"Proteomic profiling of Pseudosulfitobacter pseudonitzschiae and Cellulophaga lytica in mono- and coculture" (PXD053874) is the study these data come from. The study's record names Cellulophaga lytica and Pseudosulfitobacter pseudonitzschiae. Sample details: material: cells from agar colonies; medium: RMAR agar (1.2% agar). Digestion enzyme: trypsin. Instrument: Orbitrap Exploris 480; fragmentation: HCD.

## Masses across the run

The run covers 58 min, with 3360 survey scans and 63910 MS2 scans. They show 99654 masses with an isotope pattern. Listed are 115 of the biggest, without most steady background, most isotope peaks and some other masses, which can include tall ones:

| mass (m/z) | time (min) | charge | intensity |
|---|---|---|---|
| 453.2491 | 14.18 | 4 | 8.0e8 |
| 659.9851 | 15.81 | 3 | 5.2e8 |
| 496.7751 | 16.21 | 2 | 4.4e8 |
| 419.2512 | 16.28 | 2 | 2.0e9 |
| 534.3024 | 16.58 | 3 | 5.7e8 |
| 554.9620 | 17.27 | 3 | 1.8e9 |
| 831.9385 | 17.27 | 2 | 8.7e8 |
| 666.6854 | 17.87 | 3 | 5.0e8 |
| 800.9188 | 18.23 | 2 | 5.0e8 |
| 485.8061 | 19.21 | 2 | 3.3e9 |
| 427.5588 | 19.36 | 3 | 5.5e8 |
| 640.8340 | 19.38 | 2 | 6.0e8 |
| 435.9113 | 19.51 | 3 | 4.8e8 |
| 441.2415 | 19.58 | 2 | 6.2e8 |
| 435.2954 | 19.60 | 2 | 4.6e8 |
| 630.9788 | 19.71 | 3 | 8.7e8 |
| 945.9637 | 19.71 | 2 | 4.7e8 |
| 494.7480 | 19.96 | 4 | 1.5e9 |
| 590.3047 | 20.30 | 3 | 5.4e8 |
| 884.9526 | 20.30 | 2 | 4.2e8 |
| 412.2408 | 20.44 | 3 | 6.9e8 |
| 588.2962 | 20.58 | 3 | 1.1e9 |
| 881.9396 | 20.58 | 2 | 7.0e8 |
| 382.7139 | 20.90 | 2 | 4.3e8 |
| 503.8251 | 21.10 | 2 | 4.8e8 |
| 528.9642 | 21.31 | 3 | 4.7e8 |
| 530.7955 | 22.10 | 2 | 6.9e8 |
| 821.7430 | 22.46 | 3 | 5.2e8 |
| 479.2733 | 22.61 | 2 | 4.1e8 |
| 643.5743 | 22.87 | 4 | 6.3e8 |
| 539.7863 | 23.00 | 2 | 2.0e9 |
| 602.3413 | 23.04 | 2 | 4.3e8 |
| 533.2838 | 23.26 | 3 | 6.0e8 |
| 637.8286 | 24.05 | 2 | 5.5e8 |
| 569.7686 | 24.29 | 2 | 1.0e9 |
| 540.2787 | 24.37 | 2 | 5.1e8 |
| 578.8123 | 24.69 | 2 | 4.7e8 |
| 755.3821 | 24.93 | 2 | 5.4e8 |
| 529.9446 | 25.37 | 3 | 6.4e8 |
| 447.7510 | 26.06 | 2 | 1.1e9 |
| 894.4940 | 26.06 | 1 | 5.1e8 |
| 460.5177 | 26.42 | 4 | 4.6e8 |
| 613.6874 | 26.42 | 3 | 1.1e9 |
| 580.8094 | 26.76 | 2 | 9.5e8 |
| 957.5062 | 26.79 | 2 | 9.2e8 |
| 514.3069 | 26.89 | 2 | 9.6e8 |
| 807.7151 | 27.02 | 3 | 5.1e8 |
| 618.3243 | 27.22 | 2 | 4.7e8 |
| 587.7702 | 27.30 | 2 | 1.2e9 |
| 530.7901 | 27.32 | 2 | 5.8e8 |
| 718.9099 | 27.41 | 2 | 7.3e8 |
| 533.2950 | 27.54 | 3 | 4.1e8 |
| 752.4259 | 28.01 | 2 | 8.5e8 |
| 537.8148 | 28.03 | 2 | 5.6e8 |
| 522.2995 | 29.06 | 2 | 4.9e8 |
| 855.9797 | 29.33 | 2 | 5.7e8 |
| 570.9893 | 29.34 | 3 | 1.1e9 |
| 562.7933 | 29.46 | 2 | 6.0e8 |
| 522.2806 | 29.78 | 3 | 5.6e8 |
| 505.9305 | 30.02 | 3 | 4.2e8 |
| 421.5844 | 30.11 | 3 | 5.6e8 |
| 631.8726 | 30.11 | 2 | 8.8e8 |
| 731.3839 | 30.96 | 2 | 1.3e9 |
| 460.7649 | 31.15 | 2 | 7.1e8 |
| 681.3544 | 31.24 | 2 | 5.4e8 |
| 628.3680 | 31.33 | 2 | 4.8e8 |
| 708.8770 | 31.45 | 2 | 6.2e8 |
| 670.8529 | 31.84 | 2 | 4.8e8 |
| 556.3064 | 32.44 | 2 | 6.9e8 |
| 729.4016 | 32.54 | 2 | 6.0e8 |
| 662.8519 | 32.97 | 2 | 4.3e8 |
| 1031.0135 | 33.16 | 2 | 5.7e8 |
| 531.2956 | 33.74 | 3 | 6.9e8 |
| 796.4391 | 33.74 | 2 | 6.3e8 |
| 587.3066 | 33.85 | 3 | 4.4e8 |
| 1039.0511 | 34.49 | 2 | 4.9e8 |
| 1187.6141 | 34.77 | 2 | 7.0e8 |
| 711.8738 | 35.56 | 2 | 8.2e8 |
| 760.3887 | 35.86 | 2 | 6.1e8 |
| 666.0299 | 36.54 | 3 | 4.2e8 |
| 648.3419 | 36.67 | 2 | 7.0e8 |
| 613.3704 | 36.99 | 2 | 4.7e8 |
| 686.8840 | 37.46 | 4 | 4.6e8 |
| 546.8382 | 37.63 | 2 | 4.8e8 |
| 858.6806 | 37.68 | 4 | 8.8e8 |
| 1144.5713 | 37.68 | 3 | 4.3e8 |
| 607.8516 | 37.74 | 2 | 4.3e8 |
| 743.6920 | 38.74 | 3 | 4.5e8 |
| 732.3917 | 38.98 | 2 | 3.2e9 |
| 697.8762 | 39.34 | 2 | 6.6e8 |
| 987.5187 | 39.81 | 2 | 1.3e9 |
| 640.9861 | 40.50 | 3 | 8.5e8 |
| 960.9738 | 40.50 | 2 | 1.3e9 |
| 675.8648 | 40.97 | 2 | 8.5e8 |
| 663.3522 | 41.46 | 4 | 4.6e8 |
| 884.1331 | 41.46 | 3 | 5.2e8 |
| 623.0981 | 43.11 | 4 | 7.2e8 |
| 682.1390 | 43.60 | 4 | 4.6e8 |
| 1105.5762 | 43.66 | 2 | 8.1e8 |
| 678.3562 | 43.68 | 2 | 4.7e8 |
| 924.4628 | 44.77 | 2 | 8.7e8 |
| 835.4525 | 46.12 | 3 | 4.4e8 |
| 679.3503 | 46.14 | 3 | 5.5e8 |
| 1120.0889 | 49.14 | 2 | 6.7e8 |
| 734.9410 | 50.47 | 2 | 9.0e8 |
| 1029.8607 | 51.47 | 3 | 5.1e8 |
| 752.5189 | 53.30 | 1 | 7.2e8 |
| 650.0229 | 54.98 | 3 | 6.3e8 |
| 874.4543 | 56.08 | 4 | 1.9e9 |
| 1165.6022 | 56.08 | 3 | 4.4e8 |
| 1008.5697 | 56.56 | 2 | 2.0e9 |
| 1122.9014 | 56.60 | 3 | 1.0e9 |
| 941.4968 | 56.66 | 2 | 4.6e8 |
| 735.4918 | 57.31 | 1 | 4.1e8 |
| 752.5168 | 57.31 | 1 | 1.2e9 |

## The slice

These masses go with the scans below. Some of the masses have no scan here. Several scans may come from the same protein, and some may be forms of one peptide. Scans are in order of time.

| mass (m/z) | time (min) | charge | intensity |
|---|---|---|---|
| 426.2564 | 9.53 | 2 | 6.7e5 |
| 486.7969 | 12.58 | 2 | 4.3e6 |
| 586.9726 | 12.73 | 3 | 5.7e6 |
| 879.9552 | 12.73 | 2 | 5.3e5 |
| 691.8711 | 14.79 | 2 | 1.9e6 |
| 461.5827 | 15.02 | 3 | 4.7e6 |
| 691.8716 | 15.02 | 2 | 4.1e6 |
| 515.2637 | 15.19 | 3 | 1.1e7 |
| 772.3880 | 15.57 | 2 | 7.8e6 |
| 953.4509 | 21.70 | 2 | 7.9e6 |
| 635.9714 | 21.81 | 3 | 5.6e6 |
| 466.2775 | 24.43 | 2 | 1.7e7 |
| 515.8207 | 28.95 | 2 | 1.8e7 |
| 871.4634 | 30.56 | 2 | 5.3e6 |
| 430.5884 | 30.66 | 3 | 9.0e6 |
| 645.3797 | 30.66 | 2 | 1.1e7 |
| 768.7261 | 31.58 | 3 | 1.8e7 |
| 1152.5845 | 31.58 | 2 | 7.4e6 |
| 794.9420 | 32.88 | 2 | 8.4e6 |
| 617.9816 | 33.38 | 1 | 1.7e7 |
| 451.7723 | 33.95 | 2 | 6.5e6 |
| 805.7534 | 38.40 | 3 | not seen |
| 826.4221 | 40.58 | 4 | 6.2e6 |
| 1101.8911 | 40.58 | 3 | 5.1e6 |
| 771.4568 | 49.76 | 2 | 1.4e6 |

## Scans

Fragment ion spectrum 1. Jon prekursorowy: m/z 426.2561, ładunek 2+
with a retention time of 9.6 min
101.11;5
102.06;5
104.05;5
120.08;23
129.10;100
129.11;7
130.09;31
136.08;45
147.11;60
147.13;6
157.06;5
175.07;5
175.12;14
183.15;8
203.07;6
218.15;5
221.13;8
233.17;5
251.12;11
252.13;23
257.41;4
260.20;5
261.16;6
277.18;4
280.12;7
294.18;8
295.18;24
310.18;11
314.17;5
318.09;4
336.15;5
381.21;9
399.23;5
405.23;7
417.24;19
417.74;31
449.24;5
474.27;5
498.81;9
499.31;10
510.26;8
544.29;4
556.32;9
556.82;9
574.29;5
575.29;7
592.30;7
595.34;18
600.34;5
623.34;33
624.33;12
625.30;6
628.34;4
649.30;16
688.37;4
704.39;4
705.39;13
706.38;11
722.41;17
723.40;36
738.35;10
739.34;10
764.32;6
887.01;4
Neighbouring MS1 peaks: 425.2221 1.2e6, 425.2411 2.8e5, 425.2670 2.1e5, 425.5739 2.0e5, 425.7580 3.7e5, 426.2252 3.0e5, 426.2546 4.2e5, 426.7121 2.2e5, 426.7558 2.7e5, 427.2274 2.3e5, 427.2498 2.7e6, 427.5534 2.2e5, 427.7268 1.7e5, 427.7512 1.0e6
Rank 1: KQTYALK
Match probability: 55%
Peak annotations: 147.11 y1; 260.20 y2; 595.34 y5; 723.40 y6; 592.30 b5; 705.39 b6; 129.10 y1-H2O; 130.09 y1-NH3; 706.38 y6-NH3; 574.29 b5-H2O; 575.29 b5-NH3; 688.37 b6-NH3; 101.11 a1; 417.24 prec-H2O++; 417.74 prec-NH3++; 336.15 internal-TYA; 449.24 internal-TYAL; 136.08 imm(Y)

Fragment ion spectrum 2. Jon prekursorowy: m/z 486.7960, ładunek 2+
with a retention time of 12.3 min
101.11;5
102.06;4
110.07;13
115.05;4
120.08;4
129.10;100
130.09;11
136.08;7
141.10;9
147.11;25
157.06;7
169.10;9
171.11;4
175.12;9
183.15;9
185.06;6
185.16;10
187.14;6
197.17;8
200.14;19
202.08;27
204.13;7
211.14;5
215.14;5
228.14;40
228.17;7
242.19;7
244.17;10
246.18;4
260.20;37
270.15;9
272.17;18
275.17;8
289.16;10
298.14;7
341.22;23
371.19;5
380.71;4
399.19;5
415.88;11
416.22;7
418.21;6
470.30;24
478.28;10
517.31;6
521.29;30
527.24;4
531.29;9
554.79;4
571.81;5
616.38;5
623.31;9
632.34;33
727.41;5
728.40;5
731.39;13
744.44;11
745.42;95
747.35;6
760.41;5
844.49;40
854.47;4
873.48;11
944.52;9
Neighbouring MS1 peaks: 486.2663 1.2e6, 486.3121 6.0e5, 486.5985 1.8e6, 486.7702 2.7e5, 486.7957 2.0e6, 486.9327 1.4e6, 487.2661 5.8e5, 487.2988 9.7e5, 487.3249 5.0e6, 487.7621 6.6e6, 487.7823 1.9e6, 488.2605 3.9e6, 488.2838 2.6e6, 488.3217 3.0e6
Rank 1: KVLTIENR
Match probability: 99%
Peak annotations: 175.12 y1; 289.16 y2; 418.21 y3; 531.29 y4; 632.34 y5; 745.42 y6; 844.49 y7; 228.17 b2; 727.41 y6-H2O; 728.40 y6-NH3; 211.14 b2-NH3; 101.11 a1; 478.28 prec-NH3++; 102.06 imm(E)

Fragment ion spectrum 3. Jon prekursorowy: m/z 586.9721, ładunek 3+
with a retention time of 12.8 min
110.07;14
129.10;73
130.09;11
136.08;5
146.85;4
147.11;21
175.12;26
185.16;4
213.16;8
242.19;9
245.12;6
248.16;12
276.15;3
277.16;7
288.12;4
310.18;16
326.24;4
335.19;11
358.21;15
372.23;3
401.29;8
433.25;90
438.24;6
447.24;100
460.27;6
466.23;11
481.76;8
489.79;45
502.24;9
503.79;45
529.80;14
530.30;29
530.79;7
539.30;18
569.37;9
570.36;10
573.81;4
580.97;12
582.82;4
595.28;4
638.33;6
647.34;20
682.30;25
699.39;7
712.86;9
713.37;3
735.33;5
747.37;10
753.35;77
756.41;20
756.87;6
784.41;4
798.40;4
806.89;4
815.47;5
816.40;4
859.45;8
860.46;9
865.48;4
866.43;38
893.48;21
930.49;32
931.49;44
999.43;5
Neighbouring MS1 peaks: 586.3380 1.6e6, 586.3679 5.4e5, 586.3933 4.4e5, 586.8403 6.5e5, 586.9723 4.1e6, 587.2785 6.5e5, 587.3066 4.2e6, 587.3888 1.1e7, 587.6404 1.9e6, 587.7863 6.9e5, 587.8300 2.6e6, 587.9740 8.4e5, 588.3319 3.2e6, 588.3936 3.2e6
Rank 1: SKRPVMGHIASEMSTK
Match probability: 99%
Peak annotations: 147.11 y1; 248.16 y2; 335.19 y3; 466.23 y4; 595.28 y5; 682.30 y6; 753.35 y7; 866.43 y8; 502.24 y9++; 372.23 b3; 699.39 b6; 756.41 b7; 893.48 b8; 447.24 b8++; 503.79 b9++; 539.30 b10++; 582.82 b11++; 647.34 b12++; 712.86 b13++; 806.89 b15++; 129.10 y1-H2O; 130.09 y1-NH3; 735.33 y7-H2O; 438.24 b8-H2O++; 530.30 b10-H2O++; 530.79 b10-NH3++; 573.81 b11-H2O++; 638.33 b12-H2O++; 747.37 b14-H2O++; 865.48 a8; 580.97 prec-H2O+++; 288.12 internal-ASE; 110.07 imm(H)

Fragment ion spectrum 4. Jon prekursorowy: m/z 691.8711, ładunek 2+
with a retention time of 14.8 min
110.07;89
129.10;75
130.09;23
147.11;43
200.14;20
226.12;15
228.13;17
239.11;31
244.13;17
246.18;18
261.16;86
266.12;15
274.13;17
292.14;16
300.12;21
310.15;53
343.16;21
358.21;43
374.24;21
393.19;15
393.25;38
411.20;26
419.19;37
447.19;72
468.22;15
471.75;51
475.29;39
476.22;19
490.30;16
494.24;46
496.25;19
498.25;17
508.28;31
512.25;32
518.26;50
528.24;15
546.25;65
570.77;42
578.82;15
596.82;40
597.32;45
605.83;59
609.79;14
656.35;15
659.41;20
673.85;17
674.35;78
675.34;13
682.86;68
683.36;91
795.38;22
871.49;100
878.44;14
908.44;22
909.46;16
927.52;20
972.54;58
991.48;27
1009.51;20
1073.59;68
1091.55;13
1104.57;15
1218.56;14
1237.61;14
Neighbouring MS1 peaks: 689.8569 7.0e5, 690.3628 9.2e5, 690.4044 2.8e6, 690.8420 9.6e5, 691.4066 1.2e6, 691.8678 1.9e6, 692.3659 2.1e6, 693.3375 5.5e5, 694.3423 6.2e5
Rank 1: ATHTTPDAITINK
Match probability: 99%
Peak annotations: 147.11 y1; 261.16 y2; 374.24 y3; 475.29 y4; 659.41 y6; 871.49 y8; 972.54 y9; 1073.59 y10; 605.83 y11++; 656.35 y12++; 310.15 b3; 411.20 b4; 512.25 b5; 908.44 b9; 1009.51 b10; 129.10 y1-H2O; 130.09 y1-NH3; 244.13 y2-NH3; 596.82 y11-H2O++; 292.14 b3-H2O; 393.19 b4-H2O; 494.24 b5-H2O; 991.48 b10-H2O; 496.25 b10-H2O++; 1104.57 b11-H2O; 682.86 prec-H2O++; 683.36 prec-NH3++; 200.14 internal-IN-CO; 228.13 internal-IN; 239.11 internal-TH; 498.25 internal-PDAIT; 110.07 imm(H); 597.32 y11-H2O++ isotope

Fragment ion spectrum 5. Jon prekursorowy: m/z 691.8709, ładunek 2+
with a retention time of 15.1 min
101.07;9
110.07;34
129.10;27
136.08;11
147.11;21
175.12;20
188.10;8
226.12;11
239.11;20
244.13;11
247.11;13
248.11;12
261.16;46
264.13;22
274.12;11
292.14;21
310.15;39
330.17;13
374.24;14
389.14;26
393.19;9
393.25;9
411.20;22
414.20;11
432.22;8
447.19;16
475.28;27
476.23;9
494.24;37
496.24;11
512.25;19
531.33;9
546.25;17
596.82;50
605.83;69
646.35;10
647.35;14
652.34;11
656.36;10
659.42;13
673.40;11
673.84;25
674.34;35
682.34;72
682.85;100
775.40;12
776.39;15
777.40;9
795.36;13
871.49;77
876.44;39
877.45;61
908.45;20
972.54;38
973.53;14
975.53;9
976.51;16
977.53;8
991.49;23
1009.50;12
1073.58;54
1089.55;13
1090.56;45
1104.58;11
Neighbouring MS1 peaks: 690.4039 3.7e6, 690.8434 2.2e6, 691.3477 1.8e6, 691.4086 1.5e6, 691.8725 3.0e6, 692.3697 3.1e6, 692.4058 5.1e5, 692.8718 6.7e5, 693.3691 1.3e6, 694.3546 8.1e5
The same precursor as scan 4 and at about the same time. Shared peaks include scan 4's y1, y2, y3, y8, y9, y10, y11++ and y12++.
Rank 1: ATHTTPDAITINK
Match probability: 99%
Peak annotations: 147.11 y1; 261.16 y2; 374.24 y3; 871.49 y8; 972.54 y9; 1073.58 y10; 605.83 y11++; 656.36 y12++; 310.15 b3; 411.20 b4; 512.25 b5; 795.36 b8; 908.45 b9; 1009.50 b10; 129.10 y1-H2O; 244.13 y2-NH3; 596.82 y11-H2O++; 393.19 b4-H2O; 494.24 b5-H2O; 991.49 b10-H2O; 496.24 b10-H2O++; 1104.58 b11-H2O; 239.11 internal-TH; 110.07 imm(H)
Probably co-isolated: QYNVTEDDIKR, charge 2, m/z 690.84; its peaks: 175.12 y1; 646.35 y5; 775.40 y6; 876.44 y7; 1089.55 y9

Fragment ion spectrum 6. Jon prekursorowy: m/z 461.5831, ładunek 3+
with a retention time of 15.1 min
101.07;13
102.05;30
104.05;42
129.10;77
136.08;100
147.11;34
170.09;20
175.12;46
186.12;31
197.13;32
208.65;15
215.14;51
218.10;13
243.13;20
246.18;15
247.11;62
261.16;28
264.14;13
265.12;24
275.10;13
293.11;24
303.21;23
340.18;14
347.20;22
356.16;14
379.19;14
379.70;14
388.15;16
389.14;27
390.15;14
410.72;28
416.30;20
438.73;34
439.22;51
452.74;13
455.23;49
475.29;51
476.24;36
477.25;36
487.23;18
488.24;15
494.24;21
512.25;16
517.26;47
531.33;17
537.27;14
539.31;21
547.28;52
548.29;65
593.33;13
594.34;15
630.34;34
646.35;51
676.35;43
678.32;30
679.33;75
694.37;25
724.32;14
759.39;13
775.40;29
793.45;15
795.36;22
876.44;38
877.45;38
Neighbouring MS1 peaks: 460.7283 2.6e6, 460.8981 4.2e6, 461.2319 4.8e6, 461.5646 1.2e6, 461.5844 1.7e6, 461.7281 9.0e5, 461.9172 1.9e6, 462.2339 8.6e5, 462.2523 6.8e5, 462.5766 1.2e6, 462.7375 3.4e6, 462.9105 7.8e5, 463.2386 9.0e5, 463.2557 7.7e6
Same neutral mass as scan 4, at another charge and at about the same time. Shared peaks include that scan's b5, y1, y2 and y4.
Rank 1: ATHTTPDAITINK
Match probability: 90%
Peak annotations: 147.11 y1; 261.16 y2; 475.29 y4; 512.25 b5; 724.32 b7; 795.36 b8; 129.10 y1-H2O; 494.24 b5-H2O
Probably co-isolated: QYNVTEDDIKR, charge 3, m/z 460.90; its peaks: 175.12 y1; 303.21 y2; 416.30 y3; 646.35 y5; 775.40 y6; 876.44 y7

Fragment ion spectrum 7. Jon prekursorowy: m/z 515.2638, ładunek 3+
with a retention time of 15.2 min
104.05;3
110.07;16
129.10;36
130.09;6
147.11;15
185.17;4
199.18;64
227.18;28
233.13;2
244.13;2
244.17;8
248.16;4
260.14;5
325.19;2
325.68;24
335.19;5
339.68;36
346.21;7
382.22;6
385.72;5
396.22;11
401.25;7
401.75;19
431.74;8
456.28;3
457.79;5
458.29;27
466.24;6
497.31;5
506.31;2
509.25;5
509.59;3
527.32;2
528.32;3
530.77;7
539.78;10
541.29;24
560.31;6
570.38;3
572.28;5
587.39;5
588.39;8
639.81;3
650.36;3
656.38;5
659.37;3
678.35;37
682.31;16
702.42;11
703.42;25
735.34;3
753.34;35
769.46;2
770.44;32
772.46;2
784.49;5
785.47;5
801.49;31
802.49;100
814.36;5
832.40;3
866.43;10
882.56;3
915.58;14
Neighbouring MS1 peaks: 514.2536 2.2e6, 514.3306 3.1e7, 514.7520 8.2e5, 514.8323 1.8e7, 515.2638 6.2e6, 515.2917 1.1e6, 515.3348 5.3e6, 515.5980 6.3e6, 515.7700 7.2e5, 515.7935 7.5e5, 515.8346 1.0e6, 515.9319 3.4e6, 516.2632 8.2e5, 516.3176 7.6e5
Against scan 3, this peptide measures about 215.12 Da lighter. The peaks in common include scan 3's y1, y2, y3, y4, y6, y7 and y8. Moved by the same mass, divided by the ion's charge: that scan's b7 to 541.29 (b5 here), b8 to 678.35 (b6 here), b8++ to 339.68 (b6++ here), b9++ to 396.22 (b7++ here), b10++ to 431.74 (b8++ here).
Rank 1: RPVMGHIASEMSTK
Match probability: 99%
Peak annotations: 147.11 y1; 248.16 y2; 335.19 y3; 466.24 y4; 682.31 y6; 753.34 y7; 866.43 y8; 541.29 b5; 678.35 b6; 339.68 b6++; 396.22 b7++; 431.74 b8++; 539.78 b10++; 129.10 y1-H2O; 130.09 y1-NH3; 735.34 y7-H2O; 639.81 b12-H2O++; 650.36 a6; 509.59 prec-NH3+++; 104.05 imm(M); 110.07 imm(H)
Probably co-isolated: IIVDKIAQK, charge 2, m/z 514.33; its peaks: 227.18 b2; 346.21 y3; 587.39 y5; 702.42 y6; 801.49 y7

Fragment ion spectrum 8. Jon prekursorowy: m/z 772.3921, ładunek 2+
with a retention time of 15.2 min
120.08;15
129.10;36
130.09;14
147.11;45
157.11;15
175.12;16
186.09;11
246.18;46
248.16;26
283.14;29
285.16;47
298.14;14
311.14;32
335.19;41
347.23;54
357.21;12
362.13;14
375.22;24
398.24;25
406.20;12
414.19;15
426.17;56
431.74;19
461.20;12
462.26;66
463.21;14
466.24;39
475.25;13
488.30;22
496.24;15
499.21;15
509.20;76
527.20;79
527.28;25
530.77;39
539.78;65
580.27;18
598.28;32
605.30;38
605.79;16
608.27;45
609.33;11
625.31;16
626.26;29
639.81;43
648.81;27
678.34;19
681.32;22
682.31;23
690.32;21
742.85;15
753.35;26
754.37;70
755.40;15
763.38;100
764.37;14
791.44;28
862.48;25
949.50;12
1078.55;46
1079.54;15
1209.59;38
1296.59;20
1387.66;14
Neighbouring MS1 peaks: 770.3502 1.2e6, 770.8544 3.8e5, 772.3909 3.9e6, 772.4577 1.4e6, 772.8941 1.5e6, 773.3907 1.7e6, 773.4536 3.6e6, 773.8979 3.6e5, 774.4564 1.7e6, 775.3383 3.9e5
Same neutral mass as scan 7, at another charge and at about the same time. The peaks in common include scan 7's b8++, b10++, y1, y2, y3, y4, y6 and y7.
Rank 1: RPVMGHIASEMSTK
Match probability: 99%
Peak annotations: 147.11 y1; 248.16 y2; 335.19 y3; 466.24 y4; 682.31 y6; 753.35 y7; 530.77 y10++; 1387.66 y13; 678.34 b6; 791.44 b7; 862.48 b8; 431.74 b8++; 949.50 b9; 475.25 b9++; 1078.55 b10; 539.78 b10++; 1209.59 b11; 605.30 b11++; 1296.59 b12; 648.81 b12++; 129.10 y1-H2O; 130.09 y1-NH3; 639.81 b12-H2O++; 690.32 b13-H2O++; 763.38 prec-H2O++

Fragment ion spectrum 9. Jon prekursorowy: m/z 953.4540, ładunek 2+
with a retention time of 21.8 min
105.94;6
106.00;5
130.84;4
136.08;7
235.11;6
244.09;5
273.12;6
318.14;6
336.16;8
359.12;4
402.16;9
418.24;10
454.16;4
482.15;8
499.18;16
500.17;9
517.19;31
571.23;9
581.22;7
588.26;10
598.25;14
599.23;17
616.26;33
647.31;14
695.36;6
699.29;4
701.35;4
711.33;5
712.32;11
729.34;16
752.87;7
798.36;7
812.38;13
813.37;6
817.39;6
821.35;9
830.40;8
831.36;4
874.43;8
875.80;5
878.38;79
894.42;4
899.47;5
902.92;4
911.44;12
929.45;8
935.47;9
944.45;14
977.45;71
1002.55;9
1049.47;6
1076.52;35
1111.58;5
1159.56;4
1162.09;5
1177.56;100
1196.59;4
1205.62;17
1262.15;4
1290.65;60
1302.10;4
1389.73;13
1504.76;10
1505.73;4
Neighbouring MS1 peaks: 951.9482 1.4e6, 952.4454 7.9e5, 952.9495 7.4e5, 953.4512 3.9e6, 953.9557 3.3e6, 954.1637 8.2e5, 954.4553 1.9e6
Rank 1: TGNEDVITVVGC[+71.0371]GGDRDK
Match probability: 90%
Peak annotations: 418.24 y3; 647.31 y6; 821.35 y7; 878.38 y8; 977.45 y9; 1076.52 y10; 1177.56 y11; 1290.65 y12; 1389.73 y13; 695.36 y13++; 1504.76 y14; 752.87 y14++; 817.39 y15++; 874.43 y16++; 902.92 y17++; 273.12 b3; 402.16 b4; 517.19 b5; 616.26 b6; 729.34 b7; 830.40 b8; 929.45 b9; 1159.56 y11-H2O; 894.42 y17-NH3++; 499.18 b5-H2O; 500.17 b5-NH3; 598.25 b6-H2O; 599.23 b6-NH3; 711.33 b7-H2O; 712.32 b7-NH3; 812.38 b8-H2O; 813.37 b8-NH3; 911.44 b9-H2O; 588.26 a6; 701.35 a7; 944.45 prec-H2O++; 244.09 internal-NE; 359.12 internal-NED

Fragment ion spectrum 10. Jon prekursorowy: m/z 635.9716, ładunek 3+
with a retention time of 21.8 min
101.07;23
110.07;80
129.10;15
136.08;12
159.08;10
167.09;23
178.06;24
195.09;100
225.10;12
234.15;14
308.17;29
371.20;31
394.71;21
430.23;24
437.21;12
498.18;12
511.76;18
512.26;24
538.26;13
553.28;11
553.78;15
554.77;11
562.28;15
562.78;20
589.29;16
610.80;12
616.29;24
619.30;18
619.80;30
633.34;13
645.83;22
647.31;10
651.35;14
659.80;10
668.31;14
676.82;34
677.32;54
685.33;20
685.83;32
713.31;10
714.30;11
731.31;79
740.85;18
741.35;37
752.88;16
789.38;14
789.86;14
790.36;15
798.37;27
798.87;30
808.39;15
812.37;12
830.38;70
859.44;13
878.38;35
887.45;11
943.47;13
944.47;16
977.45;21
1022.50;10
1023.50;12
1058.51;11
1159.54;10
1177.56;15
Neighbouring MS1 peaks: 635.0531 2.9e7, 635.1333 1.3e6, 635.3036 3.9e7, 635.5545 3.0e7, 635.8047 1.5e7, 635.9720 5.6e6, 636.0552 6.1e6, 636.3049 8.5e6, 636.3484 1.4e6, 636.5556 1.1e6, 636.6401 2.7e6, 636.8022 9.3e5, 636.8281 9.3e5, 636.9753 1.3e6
Same neutral mass as scan 9, at another charge and at about the same time. Recurring here: that scan's b8, y6, y8, y9, y11 and y14++.
Rank 1: TGNEDVITVVGC[+71.0371]GGDRDK
Match probability: 90%
Peak annotations: 647.31 y6; 878.38 y8; 977.45 y9; 1177.56 y11; 589.29 y11++; 645.83 y12++; 752.88 y14++; 159.08 b2; 830.38 b8; 129.10 y1-H2O; 1058.51 y10-H2O; 808.39 y15-H2O++; 812.37 b8-H2O
Probably co-isolated: GHLETIHAYTNDQNLVDNMHSK, charge 4, m/z 635.05; its peaks: 195.09 b2; 234.15 y2; 308.17 b3; 371.20 y3; 437.21 b4; 538.26 b5; 616.29 y5; 651.35 b6; 731.31 y6; 859.44 b8; 943.47 y8

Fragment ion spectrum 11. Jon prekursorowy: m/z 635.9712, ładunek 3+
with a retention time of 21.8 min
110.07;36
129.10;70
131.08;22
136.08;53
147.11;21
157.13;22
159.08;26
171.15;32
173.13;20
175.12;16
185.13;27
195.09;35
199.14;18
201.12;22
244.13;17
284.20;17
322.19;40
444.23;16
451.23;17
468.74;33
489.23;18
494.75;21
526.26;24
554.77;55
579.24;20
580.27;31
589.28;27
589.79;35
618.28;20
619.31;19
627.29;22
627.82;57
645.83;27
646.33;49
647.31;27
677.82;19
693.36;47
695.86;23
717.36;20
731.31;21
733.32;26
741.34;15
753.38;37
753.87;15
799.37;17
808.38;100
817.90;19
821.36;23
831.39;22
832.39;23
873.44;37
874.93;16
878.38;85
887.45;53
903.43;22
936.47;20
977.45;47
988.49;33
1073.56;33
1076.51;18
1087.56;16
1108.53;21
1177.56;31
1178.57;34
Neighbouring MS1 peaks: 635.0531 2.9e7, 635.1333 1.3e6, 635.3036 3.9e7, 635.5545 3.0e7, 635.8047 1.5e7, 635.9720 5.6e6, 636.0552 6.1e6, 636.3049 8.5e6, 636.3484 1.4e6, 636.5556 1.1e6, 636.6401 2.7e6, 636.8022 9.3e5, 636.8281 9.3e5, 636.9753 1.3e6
Same precursor as scan 10 and at about the same time. Recurring here: that scan's b2, y6, y8, y9, y11, y11++ and y12++.
Rank 1: TGNEDVITVVGC[+71.0371]GGDRDK
Match probability: 90%
Peak annotations: 147.11 y1; 647.31 y6; 821.36 y7; 878.38 y8; 977.45 y9; 489.23 y9++; 1076.51 y10; 1177.56 y11; 589.28 y11++; 645.83 y12++; 159.08 b2; 129.10 y1-H2O; 244.13 y2-H2O; 808.38 y15-H2O++; 131.08 a2; 589.79 y11++ isotope; 1178.57 y11 isotope
Probably co-isolated: YGDKDLEEFR, charge 2, m/z 636.30; its peaks: 175.12 y1; 322.19 y2; 451.23 y3; 579.24 b5; 580.27 y4; 693.36 y5; 936.47 y7; 1108.53 y9

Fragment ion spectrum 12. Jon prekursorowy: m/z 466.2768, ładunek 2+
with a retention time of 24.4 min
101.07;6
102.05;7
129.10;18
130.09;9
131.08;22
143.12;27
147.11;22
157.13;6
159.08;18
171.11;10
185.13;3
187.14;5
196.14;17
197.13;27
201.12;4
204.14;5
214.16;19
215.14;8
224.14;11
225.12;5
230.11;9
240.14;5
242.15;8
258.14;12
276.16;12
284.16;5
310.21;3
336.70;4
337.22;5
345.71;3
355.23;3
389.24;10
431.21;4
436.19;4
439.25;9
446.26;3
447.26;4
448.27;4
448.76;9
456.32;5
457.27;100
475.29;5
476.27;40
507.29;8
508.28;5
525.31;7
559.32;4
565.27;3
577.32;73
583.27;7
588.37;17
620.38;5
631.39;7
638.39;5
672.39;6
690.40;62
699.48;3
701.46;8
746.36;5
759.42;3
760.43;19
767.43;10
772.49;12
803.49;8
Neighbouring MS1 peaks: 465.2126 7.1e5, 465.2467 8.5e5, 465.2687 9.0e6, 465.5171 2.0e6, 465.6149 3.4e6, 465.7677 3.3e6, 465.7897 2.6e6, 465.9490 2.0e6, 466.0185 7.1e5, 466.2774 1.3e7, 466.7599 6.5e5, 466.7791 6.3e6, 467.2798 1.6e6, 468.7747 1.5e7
Rank 1: QLLTSLEK
Match probability: 99%
Peak annotations: 147.11 y1; 276.16 y2; 389.24 y3; 476.27 y4; 577.32 y5; 690.40 y6; 345.71 y6++; 803.49 y7; 242.15 b2; 355.23 b3; 129.10 y1-H2O; 130.09 y1-NH3; 258.14 y2-H2O; 672.39 y6-H2O; 336.70 y6-H2O++; 224.14 b2-H2O; 225.12 b2-NH3; 337.22 b3-H2O; 439.25 b4-NH3; 525.31 b5-H2O; 638.39 b6-H2O; 767.43 b7-H2O; 101.07 a1; 214.16 a2; 457.27 prec-H2O++; 187.14 internal-LT-CO; 197.13 internal-LT-H2O; 201.12 internal-SL; 215.14 internal-LT; 431.21 internal-TSLE; 102.05 imm(E)

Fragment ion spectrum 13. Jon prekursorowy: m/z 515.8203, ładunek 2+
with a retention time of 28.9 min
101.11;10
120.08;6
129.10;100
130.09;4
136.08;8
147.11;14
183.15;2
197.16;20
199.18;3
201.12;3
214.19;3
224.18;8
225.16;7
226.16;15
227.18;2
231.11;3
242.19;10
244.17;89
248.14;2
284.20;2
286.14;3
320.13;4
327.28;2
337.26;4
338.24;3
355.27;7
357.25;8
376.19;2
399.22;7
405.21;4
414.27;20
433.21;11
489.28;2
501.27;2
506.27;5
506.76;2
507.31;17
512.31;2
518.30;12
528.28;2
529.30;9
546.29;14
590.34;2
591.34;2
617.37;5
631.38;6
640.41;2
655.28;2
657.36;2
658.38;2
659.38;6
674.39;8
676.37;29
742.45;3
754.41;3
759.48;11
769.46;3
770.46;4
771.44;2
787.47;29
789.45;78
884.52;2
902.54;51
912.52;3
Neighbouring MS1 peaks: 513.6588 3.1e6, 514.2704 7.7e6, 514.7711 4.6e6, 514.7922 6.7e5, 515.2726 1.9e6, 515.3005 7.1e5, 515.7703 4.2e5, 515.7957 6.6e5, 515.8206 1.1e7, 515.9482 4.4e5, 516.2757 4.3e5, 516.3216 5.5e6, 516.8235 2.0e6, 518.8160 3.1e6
Rank 1: KLLFDGLPK
Match probability: 99%
Peak annotations: 147.11 y1; 244.17 y2; 357.25 y3; 414.27 y4; 529.30 y5; 676.37 y6; 789.45 y7; 902.54 y8; 242.19 b2; 355.27 b3; 617.37 b5; 674.39 b6; 787.47 b7; 884.52 b8; 129.10 y1-H2O; 130.09 y1-NH3; 226.16 y2-H2O; 771.44 y7-H2O; 224.18 b2-H2O; 225.16 b2-NH3; 337.26 b3-H2O; 338.24 b3-NH3; 657.36 b6-NH3; 769.46 b7-H2O; 101.11 a1; 214.19 a2; 327.28 a3; 759.48 a7; 507.31 prec-NH3++; 199.18 internal-LL-CO; 227.18 internal-LL; 286.14 internal-DGL; 320.13 internal-FDG; 376.19 internal-LFD; 433.21 internal-LFDG; 120.08 imm(F)

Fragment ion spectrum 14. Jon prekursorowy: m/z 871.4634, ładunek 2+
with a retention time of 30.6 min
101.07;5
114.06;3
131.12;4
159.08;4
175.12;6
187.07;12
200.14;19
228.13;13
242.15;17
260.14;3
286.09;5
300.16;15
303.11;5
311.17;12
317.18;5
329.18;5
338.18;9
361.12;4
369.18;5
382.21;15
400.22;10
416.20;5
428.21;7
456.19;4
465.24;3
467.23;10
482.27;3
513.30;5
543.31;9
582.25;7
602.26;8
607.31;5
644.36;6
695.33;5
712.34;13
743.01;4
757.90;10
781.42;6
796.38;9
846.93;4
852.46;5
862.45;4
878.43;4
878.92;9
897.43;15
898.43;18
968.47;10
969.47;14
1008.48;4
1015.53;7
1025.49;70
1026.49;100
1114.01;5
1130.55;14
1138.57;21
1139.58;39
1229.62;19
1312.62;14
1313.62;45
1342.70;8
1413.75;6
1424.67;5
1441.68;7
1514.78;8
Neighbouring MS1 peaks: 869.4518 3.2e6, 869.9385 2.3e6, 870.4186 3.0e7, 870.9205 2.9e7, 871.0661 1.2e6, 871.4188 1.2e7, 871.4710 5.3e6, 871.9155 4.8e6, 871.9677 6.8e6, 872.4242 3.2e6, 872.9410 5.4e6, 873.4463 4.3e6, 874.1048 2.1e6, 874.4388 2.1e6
Rank 1: NITAIVDYAHTPDALK
Match probability: 99%
Peak annotations: 543.31 y5; 644.36 y6; 781.42 y7; 852.46 y8; 1015.53 y9; 1130.55 y10; 1229.62 y11; 1342.70 y12; 1413.75 y13; 1514.78 y14; 757.90 y14++; 228.13 b2; 329.18 b3; 400.22 b4; 513.30 b5; 311.17 b3-H2O; 382.21 b4-H2O; 200.14 a2; 862.45 prec-H2O++; 300.16 internal-DAL

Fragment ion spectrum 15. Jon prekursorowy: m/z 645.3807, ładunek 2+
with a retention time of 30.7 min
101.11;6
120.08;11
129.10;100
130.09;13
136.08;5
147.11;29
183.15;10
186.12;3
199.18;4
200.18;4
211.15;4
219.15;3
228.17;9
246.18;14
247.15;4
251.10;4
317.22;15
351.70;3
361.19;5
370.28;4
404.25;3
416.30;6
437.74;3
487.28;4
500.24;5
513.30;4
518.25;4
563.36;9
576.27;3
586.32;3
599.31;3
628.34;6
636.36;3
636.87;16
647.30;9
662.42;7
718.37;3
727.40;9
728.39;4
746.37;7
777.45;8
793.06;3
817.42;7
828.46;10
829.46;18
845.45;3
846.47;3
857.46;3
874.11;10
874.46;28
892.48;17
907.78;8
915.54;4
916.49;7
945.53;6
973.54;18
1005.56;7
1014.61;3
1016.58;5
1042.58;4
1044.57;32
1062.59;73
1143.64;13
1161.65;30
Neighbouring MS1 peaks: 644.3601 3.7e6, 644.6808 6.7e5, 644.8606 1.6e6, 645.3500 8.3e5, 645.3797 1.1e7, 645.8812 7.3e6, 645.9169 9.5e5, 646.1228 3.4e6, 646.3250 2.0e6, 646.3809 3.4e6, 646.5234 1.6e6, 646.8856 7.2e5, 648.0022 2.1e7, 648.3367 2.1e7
Rank 1: KVGLDDVFVAVK
Match probability: 99%
Peak annotations: 147.11 y1; 246.18 y2; 317.22 y3; 563.36 y5; 662.42 y6; 777.45 y7; 892.48 y8; 1005.56 y9; 1062.59 y10; 1161.65 y11; 228.17 b2; 513.30 b5; 628.34 b6; 727.40 b7; 874.46 b8; 437.74 b8++; 973.54 b9; 487.28 b9++; 1044.57 b10; 1143.64 b11; 129.10 y1-H2O; 130.09 y1-NH3; 211.15 b2-NH3; 101.11 a1; 200.18 a2; 846.47 a8; 1016.58 a10; 636.87 prec-NH3++; 219.15 internal-VF-CO; 247.15 internal-VF; 120.08 imm(F)

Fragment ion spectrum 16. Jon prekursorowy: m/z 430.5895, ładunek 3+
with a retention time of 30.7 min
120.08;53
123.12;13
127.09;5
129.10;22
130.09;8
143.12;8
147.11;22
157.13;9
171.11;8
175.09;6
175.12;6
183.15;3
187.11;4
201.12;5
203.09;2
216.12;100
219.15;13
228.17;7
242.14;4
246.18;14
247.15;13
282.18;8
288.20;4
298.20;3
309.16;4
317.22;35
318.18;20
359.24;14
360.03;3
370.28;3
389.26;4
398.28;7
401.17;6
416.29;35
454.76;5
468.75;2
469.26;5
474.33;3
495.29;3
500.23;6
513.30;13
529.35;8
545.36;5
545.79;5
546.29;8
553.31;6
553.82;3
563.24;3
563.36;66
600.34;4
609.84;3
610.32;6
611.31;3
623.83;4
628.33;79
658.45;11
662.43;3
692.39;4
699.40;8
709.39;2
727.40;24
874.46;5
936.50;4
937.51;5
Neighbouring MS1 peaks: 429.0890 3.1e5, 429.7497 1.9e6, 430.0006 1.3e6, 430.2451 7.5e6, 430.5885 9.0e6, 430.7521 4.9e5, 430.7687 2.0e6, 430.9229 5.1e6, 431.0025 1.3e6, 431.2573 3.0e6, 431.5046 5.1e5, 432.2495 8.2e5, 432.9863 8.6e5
The same neutral mass as scan 15, in a different charge state and at about the same time. Shared peaks include that scan's b6, b7, b8, y1, y2, y3, y5 and y6.
Rank 1: KVGLDDVFVAVK
Match probability: 99%
Peak annotations: 147.11 y1; 246.18 y2; 317.22 y3; 416.29 y4; 563.36 y5; 282.18 y5++; 662.43 y6; 228.17 b2; 398.28 b4; 513.30 b5; 628.33 b6; 727.40 b7; 874.46 b8; 129.10 y1-H2O; 130.09 y1-NH3; 495.29 b5-H2O; 610.32 b6-H2O; 611.31 b6-NH3; 709.39 b7-H2O; 370.28 a4; 600.34 a6; 699.40 a7; 143.12 internal-GL-CO; 171.11 internal-GL; 219.15 internal-VF-CO; 247.15 internal-VF; 318.18 internal-FVA; 401.17 internal-GLDD; 120.08 imm(F)
Probably co-isolated: DLLGRHPFPGPGLAIR, charge 4, m/z 429.75; its peaks: 175.12 y1; 288.20 y2; 359.24 y3; 529.35 y5; 692.39 b6; 936.50 b8

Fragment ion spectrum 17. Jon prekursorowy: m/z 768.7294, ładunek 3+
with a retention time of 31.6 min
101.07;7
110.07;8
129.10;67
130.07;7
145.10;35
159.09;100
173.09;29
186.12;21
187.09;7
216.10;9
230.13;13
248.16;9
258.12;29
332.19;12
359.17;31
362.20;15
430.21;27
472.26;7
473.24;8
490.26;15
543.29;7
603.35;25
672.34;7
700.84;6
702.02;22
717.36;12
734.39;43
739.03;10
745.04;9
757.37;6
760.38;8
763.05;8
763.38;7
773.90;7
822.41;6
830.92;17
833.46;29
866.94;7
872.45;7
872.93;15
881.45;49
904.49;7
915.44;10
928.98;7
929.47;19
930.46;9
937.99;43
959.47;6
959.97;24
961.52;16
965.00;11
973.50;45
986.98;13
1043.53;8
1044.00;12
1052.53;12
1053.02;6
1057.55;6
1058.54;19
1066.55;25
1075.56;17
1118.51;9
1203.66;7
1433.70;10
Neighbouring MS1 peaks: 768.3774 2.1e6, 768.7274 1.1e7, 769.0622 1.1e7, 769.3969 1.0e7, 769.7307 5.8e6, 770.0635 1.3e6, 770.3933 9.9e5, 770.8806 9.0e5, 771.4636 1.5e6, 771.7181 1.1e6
Rank 1: TAWALTNIDDKNGAVMLQNTK
Match probability: 99%
Peak annotations: 248.16 y2; 362.20 y3; 490.26 y4; 603.35 y5; 734.39 y6; 833.46 y7; 904.49 y8; 961.52 y9; 1075.56 y10; 1203.66 y11; 1433.70 y13; 717.36 y13++; 773.90 y14++; 830.92 y15++; 881.45 y16++; 937.99 y17++; 973.50 y18++; 1066.55 y19++; 173.09 b2; 359.17 b3; 430.21 b4; 543.29 b5; 672.34 b12++; 700.84 b13++; 129.10 y1-H2O; 472.26 y4-H2O; 473.24 y4-NH3; 1057.55 y10-H2O; 1058.54 y10-NH3; 822.41 y15-NH3++; 872.93 y16-NH3++; 928.98 y17-H2O++; 929.47 y17-NH3++; 965.00 y18-NH3++; 145.10 a2; 763.05 prec-NH3+++; 216.10 internal-TN; 230.13 internal-AW-CO; 258.12 internal-AW; 101.07 imm(Q); 159.09 imm(W)

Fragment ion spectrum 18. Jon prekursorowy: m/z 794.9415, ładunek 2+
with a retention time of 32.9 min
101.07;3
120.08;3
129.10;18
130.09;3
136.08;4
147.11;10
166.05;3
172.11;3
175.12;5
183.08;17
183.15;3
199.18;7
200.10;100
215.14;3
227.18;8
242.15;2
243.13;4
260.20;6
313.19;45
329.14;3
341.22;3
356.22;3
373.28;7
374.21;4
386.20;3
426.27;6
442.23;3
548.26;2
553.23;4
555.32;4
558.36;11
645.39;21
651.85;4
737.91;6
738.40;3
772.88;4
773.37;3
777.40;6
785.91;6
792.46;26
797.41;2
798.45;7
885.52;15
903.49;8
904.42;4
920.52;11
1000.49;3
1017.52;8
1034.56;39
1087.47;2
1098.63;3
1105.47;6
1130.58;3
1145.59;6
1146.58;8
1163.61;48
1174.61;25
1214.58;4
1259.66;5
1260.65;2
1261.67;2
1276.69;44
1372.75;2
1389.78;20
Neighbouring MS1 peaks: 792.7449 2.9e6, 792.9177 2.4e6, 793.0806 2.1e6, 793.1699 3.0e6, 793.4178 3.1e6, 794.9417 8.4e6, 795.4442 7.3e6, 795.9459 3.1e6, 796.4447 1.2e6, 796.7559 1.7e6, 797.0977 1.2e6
Rank 1: AQILENQFSGQLLK
Match probability: 99%
Peak annotations: 147.11 y1; 260.20 y2; 373.28 y3; 558.36 y5; 645.39 y6; 792.46 y7; 920.52 y8; 1034.56 y9; 1163.61 y10; 1276.69 y11; 1389.78 y12; 200.10 b2; 313.19 b3; 426.27 b4; 797.41 b7; 129.10 y1-H2O; 130.09 y1-NH3; 903.49 y8-NH3; 1145.59 y10-H2O; 1146.58 y10-NH3; 1259.66 y11-NH3; 1372.75 y12-NH3; 183.08 b2-NH3; 172.11 a2; 199.18 internal-IL-CO; 215.14 internal-LE-CO; 227.18 internal-IL; 242.15 internal-QI; 243.13 internal-LE; 356.22 internal-ILE; 386.20 internal-SGQL; 101.07 imm(Q); 120.08 imm(F)

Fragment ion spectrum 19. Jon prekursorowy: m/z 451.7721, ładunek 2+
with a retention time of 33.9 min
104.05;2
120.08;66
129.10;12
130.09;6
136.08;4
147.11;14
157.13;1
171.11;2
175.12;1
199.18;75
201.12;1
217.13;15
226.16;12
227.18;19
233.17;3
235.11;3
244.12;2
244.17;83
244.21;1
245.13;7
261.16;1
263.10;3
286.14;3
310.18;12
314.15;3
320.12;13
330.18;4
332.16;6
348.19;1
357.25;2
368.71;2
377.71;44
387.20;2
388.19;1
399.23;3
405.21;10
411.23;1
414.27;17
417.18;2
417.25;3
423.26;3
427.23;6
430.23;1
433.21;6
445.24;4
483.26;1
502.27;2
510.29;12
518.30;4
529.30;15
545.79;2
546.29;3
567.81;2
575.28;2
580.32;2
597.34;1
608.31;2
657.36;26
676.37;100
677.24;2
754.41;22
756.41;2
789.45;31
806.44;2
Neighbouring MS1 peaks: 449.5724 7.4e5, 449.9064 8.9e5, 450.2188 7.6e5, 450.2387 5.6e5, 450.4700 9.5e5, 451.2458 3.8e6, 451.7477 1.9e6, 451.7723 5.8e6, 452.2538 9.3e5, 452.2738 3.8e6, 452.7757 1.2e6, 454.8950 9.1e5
Compared with scan 13, this peptide measures about 128.10 Da lighter. Shared peaks include scan 13's y1, y2, y3, y4, y5, y6 and y7. Shifted by that mass: that scan's b3 to 227.18 (b2 here), b6 to 546.29 (b5 here).
Rank 1: LLFDGLPK
Match probability: 99%
Peak annotations: 147.11 y1; 244.17 y2; 357.25 y3; 414.27 y4; 529.30 y5; 676.37 y6; 789.45 y7; 227.18 b2; 546.29 b5; 129.10 y1-H2O; 130.09 y1-NH3; 226.16 y2-H2O; 199.18 a2; 518.30 a5; 171.11 internal-GL; 233.17 internal-LF-CO; 235.11 internal-FD-CO; 261.16 internal-LF; 263.10 internal-FD; 286.14 internal-DGL; 320.12 internal-FDG; 433.21 internal-LFDG; 120.08 imm(F)
Probably co-isolated: FPFSIYK, charge 2, m/z 451.25; its peaks: 245.13 b2; 310.18 y2; 423.26 y3; 510.29 y4; 657.36 y5; 754.41 y6

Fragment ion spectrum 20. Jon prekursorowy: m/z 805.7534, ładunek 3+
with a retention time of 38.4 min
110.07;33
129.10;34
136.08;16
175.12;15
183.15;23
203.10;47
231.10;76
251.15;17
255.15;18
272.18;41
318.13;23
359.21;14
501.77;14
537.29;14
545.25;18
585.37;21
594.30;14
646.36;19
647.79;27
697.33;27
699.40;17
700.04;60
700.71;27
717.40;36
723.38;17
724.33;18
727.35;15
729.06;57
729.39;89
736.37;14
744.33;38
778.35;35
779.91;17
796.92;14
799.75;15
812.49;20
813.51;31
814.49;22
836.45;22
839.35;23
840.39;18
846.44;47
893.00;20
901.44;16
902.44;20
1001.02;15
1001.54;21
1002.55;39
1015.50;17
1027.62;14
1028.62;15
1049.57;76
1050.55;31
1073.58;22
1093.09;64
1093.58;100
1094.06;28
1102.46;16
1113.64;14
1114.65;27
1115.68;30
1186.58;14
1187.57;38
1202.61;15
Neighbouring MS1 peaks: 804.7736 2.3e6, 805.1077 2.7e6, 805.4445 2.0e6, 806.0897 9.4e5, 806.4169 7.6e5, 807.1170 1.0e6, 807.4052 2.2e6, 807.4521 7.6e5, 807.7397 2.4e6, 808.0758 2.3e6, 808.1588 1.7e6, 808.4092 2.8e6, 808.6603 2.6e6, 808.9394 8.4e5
Rank 1: TESPSEILKEVEAGVEAQNTRK
Match probability: 99%
Peak annotations: 646.36 y5; 717.40 y6; 359.21 y6++; 846.44 y7; 1002.55 y9; 501.77 y9++; 1073.58 y10; 537.29 y10++; 1202.61 y11; 779.91 y14++; 836.45 y15++; 893.00 y16++; 1001.02 y18++; 1049.57 y19++; 700.04 y19+++; 1093.09 y20++; 729.06 y20+++; 231.10 b2; 318.13 b3; 744.33 b7; 129.10 y1-H2O; 699.40 y6-H2O; 727.35 b14-NH3++; 203.10 a2; 799.75 prec-H2O+++; 729.39 y20+++ isotope

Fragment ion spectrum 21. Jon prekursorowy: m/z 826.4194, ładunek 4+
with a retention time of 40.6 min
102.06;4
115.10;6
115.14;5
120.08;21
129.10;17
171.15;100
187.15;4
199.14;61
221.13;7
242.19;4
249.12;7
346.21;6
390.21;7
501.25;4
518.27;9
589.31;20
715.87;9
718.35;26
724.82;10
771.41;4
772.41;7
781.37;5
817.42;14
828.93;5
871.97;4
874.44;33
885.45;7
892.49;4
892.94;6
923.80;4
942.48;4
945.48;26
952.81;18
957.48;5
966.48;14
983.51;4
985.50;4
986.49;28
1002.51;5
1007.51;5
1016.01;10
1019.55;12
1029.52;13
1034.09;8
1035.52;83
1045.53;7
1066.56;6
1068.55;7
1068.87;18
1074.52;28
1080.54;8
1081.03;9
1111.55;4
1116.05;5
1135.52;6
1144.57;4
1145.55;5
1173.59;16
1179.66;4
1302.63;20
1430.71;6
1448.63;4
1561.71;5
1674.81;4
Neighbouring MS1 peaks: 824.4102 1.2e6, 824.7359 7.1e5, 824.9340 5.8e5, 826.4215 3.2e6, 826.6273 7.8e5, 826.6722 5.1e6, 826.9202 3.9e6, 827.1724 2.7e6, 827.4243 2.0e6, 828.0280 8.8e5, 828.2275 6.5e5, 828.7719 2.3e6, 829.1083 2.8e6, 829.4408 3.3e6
Rank 1: VVFTSDNPRTESPSEILKEVEAGVEAQNTR
Match probability: 99%
Peak annotations: 390.21 y3; 518.27 y4; 589.31 y5; 718.35 y6; 817.42 y7; 874.44 y8; 945.48 y9; 1074.52 y10; 1173.59 y11; 1302.63 y12; 715.87 y13++; 772.41 y14++; 885.45 y24+++; 923.80 y25+++; 952.81 y26+++; 986.49 y27+++; 1035.52 y28+++; 199.14 b2; 346.21 b3; 501.25 y4-NH3; 171.15 a2; 221.13 internal-FT-CO; 242.19 internal-LK; 249.12 internal-FT; 102.06 imm(E); 120.08 imm(F)

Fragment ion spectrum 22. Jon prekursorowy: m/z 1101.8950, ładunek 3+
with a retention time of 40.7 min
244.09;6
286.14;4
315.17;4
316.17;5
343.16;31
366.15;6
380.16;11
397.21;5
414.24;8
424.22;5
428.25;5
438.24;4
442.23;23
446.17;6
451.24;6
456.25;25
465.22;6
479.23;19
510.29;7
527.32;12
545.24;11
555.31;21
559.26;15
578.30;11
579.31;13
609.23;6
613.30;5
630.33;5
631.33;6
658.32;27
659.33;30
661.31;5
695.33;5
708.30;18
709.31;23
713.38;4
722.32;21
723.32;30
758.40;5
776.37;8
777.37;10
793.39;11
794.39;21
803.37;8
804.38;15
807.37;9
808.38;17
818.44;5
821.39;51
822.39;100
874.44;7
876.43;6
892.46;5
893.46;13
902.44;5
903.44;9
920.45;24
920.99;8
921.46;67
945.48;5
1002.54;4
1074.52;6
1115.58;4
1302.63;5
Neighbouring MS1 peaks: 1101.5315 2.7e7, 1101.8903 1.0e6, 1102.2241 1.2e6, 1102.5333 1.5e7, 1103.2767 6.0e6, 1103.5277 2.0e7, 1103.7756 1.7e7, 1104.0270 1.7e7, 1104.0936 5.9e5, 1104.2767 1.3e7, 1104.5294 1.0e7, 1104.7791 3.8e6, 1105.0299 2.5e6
Rank 1: VVFTSDNPRTESPSEILKEVEAGVEAQNTR as its M+1 isotope
Match probability: 60%
Peak annotations: 874.44 y8; 945.48 y9; 1074.52 y10; 1302.63 y12; 893.46 y16++; 578.30 y11-H2O++; 658.32 b12-H2O++

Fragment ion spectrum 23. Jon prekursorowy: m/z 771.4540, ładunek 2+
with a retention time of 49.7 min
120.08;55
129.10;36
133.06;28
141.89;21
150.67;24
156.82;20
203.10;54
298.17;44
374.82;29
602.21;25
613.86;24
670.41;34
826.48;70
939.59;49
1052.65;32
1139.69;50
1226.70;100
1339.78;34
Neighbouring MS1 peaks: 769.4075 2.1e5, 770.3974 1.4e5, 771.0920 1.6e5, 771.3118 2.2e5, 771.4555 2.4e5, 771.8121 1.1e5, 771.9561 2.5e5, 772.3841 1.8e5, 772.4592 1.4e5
Rank 1: TTISSLLYQLFKK
Match probability: 90%
Peak annotations: 826.48 y6; 1052.65 y8; 1139.69 y9; 1226.70 y10; 613.86 y10++; 1339.78 y11; 670.41 y11++; 203.10 b2; 129.10 y1-H2O; 298.17 b3-H2O; 120.08 imm(F)

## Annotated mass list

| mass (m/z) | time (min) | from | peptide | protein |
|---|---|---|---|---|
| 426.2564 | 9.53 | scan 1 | KQTYALK (uncertain) | murE, if the peptide is right |
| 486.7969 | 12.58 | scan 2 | KVLTIENR | murE |
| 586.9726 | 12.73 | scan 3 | SKRPVMGHIASEMSTK | murE |
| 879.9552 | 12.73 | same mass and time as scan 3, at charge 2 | SKRPVMGHIASEMSTK | murE |
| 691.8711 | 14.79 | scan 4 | ATHTTPDAITINK | murE |
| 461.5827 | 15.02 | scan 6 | ATHTTPDAITINK | murE |
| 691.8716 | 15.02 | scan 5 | ATHTTPDAITINK | murE |
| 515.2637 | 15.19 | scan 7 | RPVMGHIASEMSTK | murE |
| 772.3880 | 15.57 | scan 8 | RPVMGHIASEMSTK | murE |
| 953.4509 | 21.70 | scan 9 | TGNEDVITVVGC[+71.0371]GGDRDK | murE |
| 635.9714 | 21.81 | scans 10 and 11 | TGNEDVITVVGC[+71.0371]GGDRDK | murE |
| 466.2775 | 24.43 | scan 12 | QLLTSLEK | murE |
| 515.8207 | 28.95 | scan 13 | KLLFDGLPK | murE |
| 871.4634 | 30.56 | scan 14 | NITAIVDYAHTPDALK | murE |
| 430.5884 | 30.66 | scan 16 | KVGLDDVFVAVK | murE |
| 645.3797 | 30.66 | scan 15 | KVGLDDVFVAVK | murE |
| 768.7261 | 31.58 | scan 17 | TAWALTNIDDKNGAVMLQNTK | murE |
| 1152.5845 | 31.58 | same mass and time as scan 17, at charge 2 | TAWALTNIDDKNGAVMLQNTK | murE |
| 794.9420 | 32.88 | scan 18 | AQILENQFSGQLLK | murE |
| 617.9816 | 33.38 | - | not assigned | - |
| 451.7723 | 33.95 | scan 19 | LLFDGLPK | murE |
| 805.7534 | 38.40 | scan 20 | TESPSEILKEVEAGVEAQNTRK | murE |
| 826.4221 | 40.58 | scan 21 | VVFTSDNPRTESPSEILKEVEAGVEAQNTR | murE |
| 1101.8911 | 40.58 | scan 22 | VVFTSDNPRTESPSEILKEVEAGVEAQNTR as its M+1 isotope (uncertain) | murE, if the peptide is right |
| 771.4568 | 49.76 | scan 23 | TTISSLLYQLFKK | murE |

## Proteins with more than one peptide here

- Scans 2, 3, 4, 5, 6, 7, 8, 9, 10, 11, 12, 13, 14, 15, 16, 17, 18, 19, 20, 21 and 23: 15 peptides of UDP-N-acetylmuramoyl-L-alanyl-D-glutamate--2,6-diaminopimelate ligase (murE, F0RDS9). These scans cover residues 33-44, 117-129, 151-163, 222-251, 267-280, 338-353, 364-435 and 480-487 of its 487 residues. Scans 1 and 22 may belong here too.